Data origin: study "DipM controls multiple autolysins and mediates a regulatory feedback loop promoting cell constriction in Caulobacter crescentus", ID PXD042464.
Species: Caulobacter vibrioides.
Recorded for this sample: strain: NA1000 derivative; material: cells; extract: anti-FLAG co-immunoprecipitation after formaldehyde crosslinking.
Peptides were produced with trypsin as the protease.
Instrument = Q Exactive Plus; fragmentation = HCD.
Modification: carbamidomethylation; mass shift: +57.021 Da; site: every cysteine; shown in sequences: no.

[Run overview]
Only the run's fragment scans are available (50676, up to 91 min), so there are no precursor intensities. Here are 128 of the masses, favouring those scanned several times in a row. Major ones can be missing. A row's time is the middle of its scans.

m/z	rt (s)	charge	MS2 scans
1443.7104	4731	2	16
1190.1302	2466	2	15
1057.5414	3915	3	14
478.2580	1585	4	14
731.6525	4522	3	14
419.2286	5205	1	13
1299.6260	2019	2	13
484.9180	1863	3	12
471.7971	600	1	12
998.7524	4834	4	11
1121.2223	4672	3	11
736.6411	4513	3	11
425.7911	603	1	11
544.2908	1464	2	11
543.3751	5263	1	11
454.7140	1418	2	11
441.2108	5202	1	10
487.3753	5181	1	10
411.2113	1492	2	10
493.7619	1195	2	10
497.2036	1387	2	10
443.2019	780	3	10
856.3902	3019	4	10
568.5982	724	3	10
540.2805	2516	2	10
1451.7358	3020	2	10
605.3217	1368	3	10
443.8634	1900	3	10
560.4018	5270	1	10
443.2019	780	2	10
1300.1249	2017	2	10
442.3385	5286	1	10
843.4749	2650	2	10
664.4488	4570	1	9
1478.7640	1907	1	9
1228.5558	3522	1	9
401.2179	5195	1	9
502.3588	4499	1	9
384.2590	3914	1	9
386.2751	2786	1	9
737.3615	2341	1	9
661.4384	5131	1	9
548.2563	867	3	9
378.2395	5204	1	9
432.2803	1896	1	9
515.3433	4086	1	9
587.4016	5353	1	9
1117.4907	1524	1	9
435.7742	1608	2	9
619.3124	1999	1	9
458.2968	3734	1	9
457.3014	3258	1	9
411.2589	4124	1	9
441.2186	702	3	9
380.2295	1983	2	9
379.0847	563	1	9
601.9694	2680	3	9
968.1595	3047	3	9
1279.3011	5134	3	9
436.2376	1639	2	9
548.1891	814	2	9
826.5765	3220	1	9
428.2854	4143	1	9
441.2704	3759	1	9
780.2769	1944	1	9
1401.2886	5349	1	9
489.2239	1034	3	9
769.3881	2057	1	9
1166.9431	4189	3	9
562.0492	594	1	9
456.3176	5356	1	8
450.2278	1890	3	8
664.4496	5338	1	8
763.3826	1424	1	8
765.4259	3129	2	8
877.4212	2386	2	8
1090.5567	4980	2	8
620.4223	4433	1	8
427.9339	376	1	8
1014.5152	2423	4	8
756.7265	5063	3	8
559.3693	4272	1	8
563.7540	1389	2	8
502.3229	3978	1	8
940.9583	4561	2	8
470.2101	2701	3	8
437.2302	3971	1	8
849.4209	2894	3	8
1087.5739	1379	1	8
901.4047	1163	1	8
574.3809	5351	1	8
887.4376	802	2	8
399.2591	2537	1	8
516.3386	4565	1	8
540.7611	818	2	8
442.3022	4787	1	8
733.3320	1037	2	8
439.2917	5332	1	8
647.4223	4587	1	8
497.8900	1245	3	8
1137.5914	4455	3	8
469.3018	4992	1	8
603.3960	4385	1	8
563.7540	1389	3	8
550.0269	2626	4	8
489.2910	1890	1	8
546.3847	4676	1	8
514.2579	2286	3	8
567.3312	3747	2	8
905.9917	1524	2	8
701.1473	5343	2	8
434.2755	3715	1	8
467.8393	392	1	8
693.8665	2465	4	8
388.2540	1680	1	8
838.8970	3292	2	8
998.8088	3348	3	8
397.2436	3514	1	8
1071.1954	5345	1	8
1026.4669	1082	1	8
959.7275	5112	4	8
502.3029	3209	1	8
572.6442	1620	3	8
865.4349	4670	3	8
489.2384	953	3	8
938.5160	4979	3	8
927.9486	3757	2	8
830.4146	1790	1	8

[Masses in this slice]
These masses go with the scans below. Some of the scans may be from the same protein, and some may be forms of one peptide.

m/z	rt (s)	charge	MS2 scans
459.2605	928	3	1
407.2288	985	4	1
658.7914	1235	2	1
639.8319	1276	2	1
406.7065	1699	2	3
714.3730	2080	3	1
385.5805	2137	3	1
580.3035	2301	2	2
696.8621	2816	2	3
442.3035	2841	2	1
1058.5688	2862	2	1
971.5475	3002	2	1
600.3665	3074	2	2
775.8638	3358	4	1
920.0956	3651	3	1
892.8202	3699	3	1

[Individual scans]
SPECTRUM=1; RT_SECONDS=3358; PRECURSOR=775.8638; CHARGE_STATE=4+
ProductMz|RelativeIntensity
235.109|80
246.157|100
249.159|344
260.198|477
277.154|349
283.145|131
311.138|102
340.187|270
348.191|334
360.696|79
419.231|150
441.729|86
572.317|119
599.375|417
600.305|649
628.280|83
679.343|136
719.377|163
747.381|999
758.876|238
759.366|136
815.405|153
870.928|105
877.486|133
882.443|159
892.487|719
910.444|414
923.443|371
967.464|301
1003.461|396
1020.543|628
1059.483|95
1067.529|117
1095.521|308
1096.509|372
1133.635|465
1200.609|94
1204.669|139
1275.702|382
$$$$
Best candidate: ADRTGVFYGQCSELCGVDHAFMPIEIK (confidence 0.90)
Peaks accounted for: y2 (260.198); int FY-CO (283.145); int FY (311.138); int PIE (340.187); a6 (572.317); y5 (599.375); b6 (600.305); b11^2+ (628.280); b7 (747.381); y13^2+ (758.876); y14^2+ (815.405); y15-H2O^2+ (870.928); y7 (877.486); a8 (882.443); b8 (910.444); y16^2+ (923.443); b9 (967.464); y17^2+ (1003.461); a10 (1067.529); b10 (1095.521); y10 (1200.609)

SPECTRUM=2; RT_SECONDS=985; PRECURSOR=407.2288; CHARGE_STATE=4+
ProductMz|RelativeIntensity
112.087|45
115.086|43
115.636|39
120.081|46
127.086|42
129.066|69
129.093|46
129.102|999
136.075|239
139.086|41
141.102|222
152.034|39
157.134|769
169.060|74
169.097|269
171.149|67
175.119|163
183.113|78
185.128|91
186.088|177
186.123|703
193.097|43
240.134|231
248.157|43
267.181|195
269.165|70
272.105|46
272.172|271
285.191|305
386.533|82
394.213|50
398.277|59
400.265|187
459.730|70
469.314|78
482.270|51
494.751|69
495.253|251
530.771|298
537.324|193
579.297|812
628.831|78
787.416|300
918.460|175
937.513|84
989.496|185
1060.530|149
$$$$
Best candidate: ALGKVPAAMSYHKPR (confidence 0.99)
Peaks accounted for: immonium R-NH3 (112.087); immonium Y (136.075); int PA-CO (141.102); a2 (157.134); int PA (169.097); y1 (175.119); b2 (185.128); int GK (186.123); int PAA (240.134); y4^2+ (269.165); y2 (272.172); int GKV (285.191); y10^3+ (386.533); y6^2+ (394.213); int LGKV (398.277); y3 (400.265); y7^2+ (459.730); b5 (469.314); y8^2+ (495.253); y9^2+ (530.771); y4 (537.324); y10^2+ (579.297); y11^2+ (628.831); y6 (787.416); y7 (918.460); y8 (989.496); y9 (1060.530)

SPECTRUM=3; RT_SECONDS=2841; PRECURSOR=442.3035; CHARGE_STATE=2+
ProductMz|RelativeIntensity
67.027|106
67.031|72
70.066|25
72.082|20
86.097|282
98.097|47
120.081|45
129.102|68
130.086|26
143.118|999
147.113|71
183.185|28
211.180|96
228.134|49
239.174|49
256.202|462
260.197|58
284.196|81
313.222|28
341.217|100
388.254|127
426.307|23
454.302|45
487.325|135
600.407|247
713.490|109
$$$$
Best candidate: VALRRLR (confidence 0.65)
Peaks accounted for: immonium V (72.082); immonium L/I (86.097); a2 (143.118); a3 (256.202); b3 (284.196); y4 (600.407); y5 (713.490)

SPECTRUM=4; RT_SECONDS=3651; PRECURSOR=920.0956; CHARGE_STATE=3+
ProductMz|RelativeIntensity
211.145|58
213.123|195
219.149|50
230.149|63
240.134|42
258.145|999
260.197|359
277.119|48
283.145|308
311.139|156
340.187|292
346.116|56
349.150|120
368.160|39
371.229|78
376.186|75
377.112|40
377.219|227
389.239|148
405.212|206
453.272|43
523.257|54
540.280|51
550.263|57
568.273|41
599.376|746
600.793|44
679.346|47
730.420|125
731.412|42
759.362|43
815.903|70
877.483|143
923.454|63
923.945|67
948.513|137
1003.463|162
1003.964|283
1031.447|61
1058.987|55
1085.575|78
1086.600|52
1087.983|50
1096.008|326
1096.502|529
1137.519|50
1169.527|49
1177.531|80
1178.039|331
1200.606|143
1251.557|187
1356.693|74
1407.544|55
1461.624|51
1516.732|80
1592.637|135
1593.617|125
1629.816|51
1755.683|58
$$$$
Against scan 1, the neutral mass is about 342.16 Da lighter. Recurring here: scan 1's y2, y5, y7, y10, y16^2+ and y17^2+. Shifted by that mass: scan 1's b6 to 258.145 (b3 here), b7 to 405.212 (b4 here), b8 to 568.273 (b5 here).
Best candidate: TGVFYGQCSELCGVDHAFMPIEIK (confidence 0.99)
Peaks accounted for: int PI (211.145); a3 (230.149); b3-H2O (240.134); b3 (258.145); y2 (260.197); int FY-CO (283.145); int FY (311.139); int PIE (340.187); int GQC (346.116); int YGQ (349.150); int FYG (368.160); y3-H2O (371.229); int CSE (377.112); a4 (377.219); y3 (389.239); b4 (405.212); int PIEI (453.272); a5 (540.280); b5-H2O (550.263); b5 (568.273); y5 (599.376); y6 (730.420); y7 (877.483); y16^2+ (923.454); y8 (948.513); y17^2+ (1003.463); y17^2+ isotope (1003.964); y18-NH3^2+ (1058.987); y9 (1085.575); y19^2+ (1096.008); y19^2+ isotope (1096.502); y20^2+ (1177.531); y10 (1200.606); y12 (1356.693); y13 (1516.732); y14 (1629.816)

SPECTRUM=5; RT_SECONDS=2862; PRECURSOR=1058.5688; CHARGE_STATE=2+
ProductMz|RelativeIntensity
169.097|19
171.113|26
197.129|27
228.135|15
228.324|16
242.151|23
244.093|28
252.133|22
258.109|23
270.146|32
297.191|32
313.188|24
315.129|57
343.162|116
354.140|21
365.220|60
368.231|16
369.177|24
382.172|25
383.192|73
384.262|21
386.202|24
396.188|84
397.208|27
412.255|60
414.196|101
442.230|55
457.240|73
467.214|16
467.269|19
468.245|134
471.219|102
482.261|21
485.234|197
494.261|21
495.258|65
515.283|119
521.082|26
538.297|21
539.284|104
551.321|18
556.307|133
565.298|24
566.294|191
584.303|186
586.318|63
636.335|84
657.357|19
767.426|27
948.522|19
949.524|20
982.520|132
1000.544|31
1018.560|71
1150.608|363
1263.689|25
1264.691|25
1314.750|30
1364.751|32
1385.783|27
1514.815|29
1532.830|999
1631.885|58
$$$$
Best candidate: GLGDAAVPATIPAPVEAAPAKAE (confidence 0.99)
Peaks accounted for: int PA (169.097); b2 (171.113); int VP (197.129); b3 (228.135); int AAV (242.151); int GDA (244.093); int PAT-H2O (252.133); int DAA (258.109); int PAT (270.146); int PAK (297.191); int GDAA (315.129); b4 (343.162); int PAPV (365.220); int APAK (368.231); int EAAP (369.177); a5 (386.202); b5-H2O (396.188); int APVE (397.208); b5 (414.196); a6 (457.240); int PVEAA (468.245); b6 (485.234); int PAPVE (494.261); y5 (515.283); int PATIPA (551.321); a7 (556.307); int PAPVEA (565.298); b7-H2O (566.294); b7 (584.303); y6 (586.318); y7 (657.357); b11-H2O (948.522); b21^2+ (949.524); y10 (982.520); y12 (1150.608); y13 (1263.689); y13 isotope (1264.691); y14 (1364.751); y16-H2O (1514.815); y16 (1532.830); y17 (1631.885)

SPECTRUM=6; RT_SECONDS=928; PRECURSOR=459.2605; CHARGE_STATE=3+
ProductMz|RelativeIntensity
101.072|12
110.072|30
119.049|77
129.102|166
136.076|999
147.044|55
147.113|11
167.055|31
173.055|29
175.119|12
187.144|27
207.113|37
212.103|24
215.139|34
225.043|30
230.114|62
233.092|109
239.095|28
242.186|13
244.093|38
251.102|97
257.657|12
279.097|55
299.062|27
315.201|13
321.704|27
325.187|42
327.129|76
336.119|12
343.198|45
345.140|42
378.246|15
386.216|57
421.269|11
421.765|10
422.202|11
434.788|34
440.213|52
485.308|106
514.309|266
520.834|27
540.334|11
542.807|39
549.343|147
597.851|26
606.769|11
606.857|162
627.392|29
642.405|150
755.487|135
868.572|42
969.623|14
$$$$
Best candidate: YDGATLIKPNRK (confidence 0.99)
Peaks accounted for: y1-H2O (129.102); immonium Y (136.076); y1 (147.113); int DG (173.055); int TL-CO (187.144); int PN (212.103); int TL (215.139); int GAT (230.114); int IK (242.186); int DGA (244.093); a2 (251.102); y4^2+ (257.657); b2 (279.097); y5^2+ (321.704); b3 (336.119); int GATL (343.198); int DGAT (345.140); y6^2+ (378.246); y7^2+ (434.788); y8^2+ (485.308); y4 (514.309); y9^2+ (520.834); y10-H2O^2+ (540.334); y10^2+ (549.343); y11-H2O^2+ (597.851); y11^2+ (606.857); y5 (642.405); y6 (755.487); y7 (868.572); y8 (969.623)

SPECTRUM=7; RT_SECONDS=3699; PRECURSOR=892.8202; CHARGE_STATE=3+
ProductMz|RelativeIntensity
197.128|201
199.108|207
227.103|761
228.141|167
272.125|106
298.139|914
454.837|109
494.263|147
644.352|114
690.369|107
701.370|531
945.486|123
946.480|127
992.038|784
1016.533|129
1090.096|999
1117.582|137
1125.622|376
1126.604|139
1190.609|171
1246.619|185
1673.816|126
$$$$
Best candidate: ISPEAPVPVIAVEKETAMLGGAGNVAR (confidence 0.90)
Peaks accounted for: int PV (197.128); int PE-CO (199.108); int PE (227.103); int PEA (298.139); int PEAPV (494.263); y7 (644.352); y8 (701.370); y10 (945.486); y20^2+ (992.038); y11 (1016.533); y22^2+ (1090.096); y12 (1117.582); y23^2+ (1125.622); y13 (1246.619)

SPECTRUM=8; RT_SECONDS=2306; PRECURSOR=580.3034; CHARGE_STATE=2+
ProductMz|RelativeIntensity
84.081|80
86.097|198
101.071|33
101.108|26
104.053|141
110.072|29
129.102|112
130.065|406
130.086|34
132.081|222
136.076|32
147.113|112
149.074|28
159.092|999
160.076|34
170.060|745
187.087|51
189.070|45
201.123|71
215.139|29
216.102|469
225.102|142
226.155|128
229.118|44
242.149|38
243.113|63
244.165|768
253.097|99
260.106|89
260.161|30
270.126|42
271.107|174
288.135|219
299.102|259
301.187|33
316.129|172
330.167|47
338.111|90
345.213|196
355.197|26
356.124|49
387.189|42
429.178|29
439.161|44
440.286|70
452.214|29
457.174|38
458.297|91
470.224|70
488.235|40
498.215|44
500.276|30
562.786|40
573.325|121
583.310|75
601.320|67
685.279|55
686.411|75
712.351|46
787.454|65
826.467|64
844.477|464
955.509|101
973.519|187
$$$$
Best candidate: WEGTIDLTPK (confidence 0.99)
Peaks accounted for: immonium K-NH3 (84.081); immonium L/I (86.097); immonium K (101.108); y1-H2O (129.102); y1-NH3 (130.086); y1 (147.113); immonium W (159.092); int ID-CO (201.123); int TI (215.139); y2-H2O (226.155); int ID (229.118); y2 (244.165); a2 (288.135); b2 (316.129); int TID (330.167); y3 (345.213); int GTID (387.189); y4-H2O (440.286); y4 (458.297); y5 (573.325); y6 (686.411); y7 (787.454); y8-H2O (826.467); y8 (844.477); y9-H2O (955.509); y9 (973.519)

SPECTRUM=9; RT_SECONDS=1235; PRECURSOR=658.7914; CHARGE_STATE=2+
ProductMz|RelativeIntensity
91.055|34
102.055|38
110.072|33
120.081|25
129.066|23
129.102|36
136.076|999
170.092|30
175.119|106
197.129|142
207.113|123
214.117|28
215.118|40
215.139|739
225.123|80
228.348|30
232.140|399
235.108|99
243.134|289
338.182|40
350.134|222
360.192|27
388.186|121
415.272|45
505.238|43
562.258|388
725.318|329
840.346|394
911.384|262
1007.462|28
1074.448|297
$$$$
Best candidate: EIYADYGSADGR (confidence 0.99)
Peaks accounted for: a1 (102.055); immonium Y (136.076); y1 (175.119); int YA-CO (207.113); a2 (215.139); b2-H2O (225.123); y2 (232.140); int YA (235.108); b2 (243.134); int YAD (350.134); b3-H2O (388.186); y5 (505.238); y6 (562.258); y7 (725.318); y8 (840.346); y9 (911.384); y10 (1074.448)

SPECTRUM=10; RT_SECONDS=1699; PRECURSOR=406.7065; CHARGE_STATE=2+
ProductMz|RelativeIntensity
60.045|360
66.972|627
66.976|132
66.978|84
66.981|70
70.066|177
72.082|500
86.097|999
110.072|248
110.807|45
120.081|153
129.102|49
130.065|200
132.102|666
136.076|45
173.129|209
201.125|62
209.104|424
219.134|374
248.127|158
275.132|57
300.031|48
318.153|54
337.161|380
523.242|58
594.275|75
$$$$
Best candidate: no reliable match

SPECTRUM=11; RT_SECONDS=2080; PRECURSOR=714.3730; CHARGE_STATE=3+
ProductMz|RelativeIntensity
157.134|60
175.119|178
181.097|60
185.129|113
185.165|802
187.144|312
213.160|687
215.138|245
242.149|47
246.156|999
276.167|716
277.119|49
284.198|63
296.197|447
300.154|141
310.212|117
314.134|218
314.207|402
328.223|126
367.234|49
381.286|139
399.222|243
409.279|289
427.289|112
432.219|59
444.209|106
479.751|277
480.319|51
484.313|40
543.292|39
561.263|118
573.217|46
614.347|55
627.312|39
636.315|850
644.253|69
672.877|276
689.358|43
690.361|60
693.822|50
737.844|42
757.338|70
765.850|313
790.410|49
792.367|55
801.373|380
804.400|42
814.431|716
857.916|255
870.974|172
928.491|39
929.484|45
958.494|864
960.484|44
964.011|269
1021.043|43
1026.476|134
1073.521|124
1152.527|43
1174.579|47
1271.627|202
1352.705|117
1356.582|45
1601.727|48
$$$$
Best candidate: VLTIIAGSDPTDPATKEADAR (confidence 0.99)
Peaks accounted for: int IA-CO (157.134); y1 (175.119); y3^2+ (181.097); int IA (185.129); a2 (185.165); int LT-CO (187.144); b2 (213.160); int LT (215.138); int IAG (242.149); y2 (246.156); b3-H2O (296.197); int LTI-H2O (310.212); int DPT (314.134); b3 (314.207); int LTI (328.223); b4-H2O (409.279); b4 (427.289); y4 (432.219); int KEAD (444.209); y9^2+ (479.751); y5 (561.263); y12-H2O^2+ (627.312); y12^2+ (636.315); y6 (689.358); y13^2+ (693.822); y15-NH3^2+ (757.338); y15^2+ (765.850); y7 (790.410); y16-H2O^2+ (792.367); y16^2+ (801.373); y17^2+ (857.916); y9 (958.494); y10 (1073.521); y11 (1174.579); y12 (1271.627); y16 (1601.727)

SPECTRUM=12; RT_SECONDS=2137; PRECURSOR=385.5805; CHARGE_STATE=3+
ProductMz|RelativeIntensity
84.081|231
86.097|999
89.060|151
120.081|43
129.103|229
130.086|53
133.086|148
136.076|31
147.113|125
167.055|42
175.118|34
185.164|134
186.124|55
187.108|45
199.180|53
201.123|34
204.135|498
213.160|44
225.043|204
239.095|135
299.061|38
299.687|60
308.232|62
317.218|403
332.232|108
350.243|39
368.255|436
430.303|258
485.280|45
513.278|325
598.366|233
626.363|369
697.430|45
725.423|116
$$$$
Best candidate: LRDAGLVILGK (confidence 0.99)
Peaks accounted for: immonium K-NH3 (84.081); immonium L/I (86.097); y1-H2O (129.103); y1-NH3 (130.086); y1 (147.113); int LV-CO (185.164); y2-H2O (186.124); y2-NH3 (187.108); y2 (204.135); int LV (213.160); y3 (317.218); y7^2+ (350.243); y4 (430.303); a5 (485.280); b5 (513.278); a6 (598.366); b6 (626.363)

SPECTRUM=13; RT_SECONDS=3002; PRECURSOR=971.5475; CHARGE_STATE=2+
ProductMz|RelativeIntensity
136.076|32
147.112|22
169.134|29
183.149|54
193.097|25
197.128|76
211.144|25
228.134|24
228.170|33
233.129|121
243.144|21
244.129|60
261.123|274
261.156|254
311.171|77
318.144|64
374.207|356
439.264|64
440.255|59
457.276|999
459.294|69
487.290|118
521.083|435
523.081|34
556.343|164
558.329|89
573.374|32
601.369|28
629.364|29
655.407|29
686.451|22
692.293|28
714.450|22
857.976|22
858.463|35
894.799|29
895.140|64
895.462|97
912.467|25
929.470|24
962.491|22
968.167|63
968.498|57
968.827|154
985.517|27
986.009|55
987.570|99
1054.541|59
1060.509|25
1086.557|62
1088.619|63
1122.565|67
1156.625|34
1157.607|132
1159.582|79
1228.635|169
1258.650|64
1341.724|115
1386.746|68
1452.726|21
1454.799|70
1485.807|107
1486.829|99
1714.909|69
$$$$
Best candidate: KVPYLLAADNAMVVPVNK (confidence 0.99)
Peaks accounted for: immonium Y (136.076); y1 (147.112); int VP-CO (169.134); int VP (197.128); b2-NH3 (211.144); b2 (228.170); int PY-CO (233.129); y2-H2O (243.144); y2-NH3 (244.129); int PY (261.123); y2 (261.156); int PVN (311.171); int PYL (374.207); y4-H2O (439.264); y4-NH3 (440.255); y4 (457.276); int PYLL (487.290); y5 (556.343); int PYLLA (558.329); a5 (573.374); b5 (601.369); int PYLLAA (629.364); y6 (655.407); b6 (714.450); y16^2+ (857.976); y10 (1086.557); b11 (1156.625); y11 (1157.607); y12 (1228.635); y13 (1341.724); b13 (1386.746); y14 (1454.799); b14 (1485.807); y16 (1714.909)

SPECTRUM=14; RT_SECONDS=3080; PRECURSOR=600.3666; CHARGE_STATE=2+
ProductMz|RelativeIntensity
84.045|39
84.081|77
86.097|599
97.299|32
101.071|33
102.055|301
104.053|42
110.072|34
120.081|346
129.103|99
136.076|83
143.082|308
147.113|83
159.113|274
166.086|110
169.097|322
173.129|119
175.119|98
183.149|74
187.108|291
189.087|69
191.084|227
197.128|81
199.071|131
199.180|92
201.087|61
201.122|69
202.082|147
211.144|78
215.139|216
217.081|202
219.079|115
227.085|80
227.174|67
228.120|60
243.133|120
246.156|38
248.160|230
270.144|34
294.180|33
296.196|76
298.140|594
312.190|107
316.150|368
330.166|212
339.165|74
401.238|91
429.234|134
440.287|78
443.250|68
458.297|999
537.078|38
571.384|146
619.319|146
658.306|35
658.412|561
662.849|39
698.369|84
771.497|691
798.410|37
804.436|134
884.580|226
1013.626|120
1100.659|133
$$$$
Best candidate: VSEIISLPLTK (confidence 0.99)
Peaks accounted for: immonium E-H2O (84.045); immonium K-NH3 (84.081); immonium L/I (86.097); immonium E (102.055); y1-H2O (129.103); y1 (147.113); a2 (159.113); b2-H2O (169.097); int IS-CO (173.129); int LP-CO (183.149); b2 (187.108); int SE-CO (189.087); int LT-H2O (197.128); int SE-H2O (199.071); int II-CO (199.180); int IS (201.122); int LP (211.144); int LT (215.139); int SE (217.081); int II (227.174); int EI (243.133); y2 (248.160); int PLT-H2O (294.180); b3-H2O (298.140); int PLT (312.190); b3 (316.150); int SEI (330.166); a4 (401.238); b4 (429.234); y4-H2O (440.287); int SEII (443.250); y4 (458.297); y5 (571.384); y6 (658.412); y7 (771.497); y8 (884.580); y9 (1013.626); y10 (1100.659)

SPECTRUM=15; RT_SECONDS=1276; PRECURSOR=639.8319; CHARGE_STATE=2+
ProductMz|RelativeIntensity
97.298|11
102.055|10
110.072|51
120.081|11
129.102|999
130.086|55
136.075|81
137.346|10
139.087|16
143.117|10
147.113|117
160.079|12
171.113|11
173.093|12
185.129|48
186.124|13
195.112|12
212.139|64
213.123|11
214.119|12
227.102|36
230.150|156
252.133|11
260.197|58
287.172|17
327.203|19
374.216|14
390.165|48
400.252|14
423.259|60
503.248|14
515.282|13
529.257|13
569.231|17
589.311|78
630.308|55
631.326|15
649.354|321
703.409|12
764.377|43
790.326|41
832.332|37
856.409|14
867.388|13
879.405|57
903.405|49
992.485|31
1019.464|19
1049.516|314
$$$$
Best candidate: TKGLDDPEYLK (confidence 0.99)
Peaks accounted for: immonium E (102.055); y1-H2O (129.102); y1-NH3 (130.086); immonium Y (136.075); int GL-CO (143.117); y1 (147.113); int GL (171.113); int KG (186.124); b2-H2O (212.139); b2-NH3 (213.123); int PE (227.102); b2 (230.150); y2 (260.197); b3 (287.172); int PEY (390.165); b4 (400.252); y3 (423.259); int PEYL (503.248); b5 (515.282); y10^2+ (589.311); b6 (630.308); prec-NH3^2+ (631.326); y5 (649.354); y6 (764.377); b8 (856.409); y7 (879.405); y8 (992.485); b9 (1019.464); y9 (1049.516)

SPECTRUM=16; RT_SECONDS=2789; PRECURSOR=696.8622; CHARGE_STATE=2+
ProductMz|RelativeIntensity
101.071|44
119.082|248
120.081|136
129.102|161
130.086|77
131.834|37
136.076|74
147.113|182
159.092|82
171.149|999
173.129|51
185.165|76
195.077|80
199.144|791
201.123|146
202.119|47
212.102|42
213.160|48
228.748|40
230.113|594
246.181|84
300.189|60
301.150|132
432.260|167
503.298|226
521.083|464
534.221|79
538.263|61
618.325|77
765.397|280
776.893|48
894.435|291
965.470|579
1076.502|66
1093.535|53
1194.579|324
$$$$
Best candidate: VVTQAEFDAWVK (confidence 0.99)
Peaks accounted for: immonium Q (101.071); immonium F (120.081); y1-H2O (129.102); y1-NH3 (130.086); y1 (147.113); immonium W (159.092); a2 (171.149); int VT-CO (173.129); b2 (199.144); int VT (201.123); int TQ-CO (202.119); int TQ-H2O (212.102); int TQ (230.113); y2 (246.181); b3 (300.189); int TQA (301.150); y3 (432.260); y4 (503.298); y9-H2O^2+ (538.263); y5 (618.325); y6 (765.397); y7 (894.435); y8 (965.470); y9-NH3 (1076.502); y9 (1093.535); y10 (1194.579)

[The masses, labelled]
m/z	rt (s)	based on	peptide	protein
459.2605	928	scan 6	YDGATLIKPNRK	hldE
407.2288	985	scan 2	ALGKVPAAMSYHKPR	Erythromycin esterase family protein (A0A0H3C6M4)
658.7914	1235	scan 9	EIYADYGSADGR	Erythromycin esterase family protein (A0A0H3C6M4)
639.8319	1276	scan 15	TKGLDDPEYLK	Enantioselective peptide amidase (A0A0H3C9E2)
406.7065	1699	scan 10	not assigned	-
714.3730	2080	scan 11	VLTIIAGSDPTDPATKEADAR	Enantioselective peptide amidase (A0A0H3C9E2)
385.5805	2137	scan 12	LRDAGLVILGK	Enantioselective peptide amidase (A0A0H3C9E2)
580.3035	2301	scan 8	WEGTIDLTPK	rplU
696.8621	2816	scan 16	VVTQAEFDAWVK	coxB
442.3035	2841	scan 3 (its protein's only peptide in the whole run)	VALRRLR (uncertain)	VWA domain-containing protein (A0A0H3C952), if the peptide is right (rests on one peptide)
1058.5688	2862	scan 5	GLGDAAVPATIPAPVEAAPAKAE	rplU
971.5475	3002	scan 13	KVPYLLAADNAMVVPVNK	coxB
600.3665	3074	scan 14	VSEIISLPLTK	coxB
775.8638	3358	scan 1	ADRTGVFYGQCSELCGVDHAFMPIEIK	coxB
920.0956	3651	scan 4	TGVFYGQCSELCGVDHAFMPIEIK	coxB
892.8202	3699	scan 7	ISPEAPVPVIAVEKETAMLGGAGNVAR	hldE

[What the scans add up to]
- Scans 1, 4, 13, 14 and 16: 5 peptides of Cytochrome c oxidase subunit 2 (coxB, A0A0H3CF54). These scans cover residues 156-166, 173-190 and 228-266 of its 309 residues.
- Scans 2 and 9: 2 peptides of Erythromycin esterase family protein (CCNA_00910, A0A0H3C6M4). These scans cover residues 181-192 and 359-373 of its 396 residues.
- Scans 5 and 8: 2 peptides of Large ribosomal subunit protein bL21 (rplU, Q9ABB2). These scans cover residues 110-119 and 128-150 of its 171 residues.
- Scans 6 and 7: 2 peptides of Bifunctional protein HldE (hldE, Q9A2C5). These scans cover residues 36-62 and 192-203 of its 483 residues.
- Scans 11, 12 and 15: 3 peptides of Enantioselective peptide amidase (CCNA_02558, A0A0H3C9E2). These scans cover residues 145-155, 265-285 and 406-416 of its 528 residues.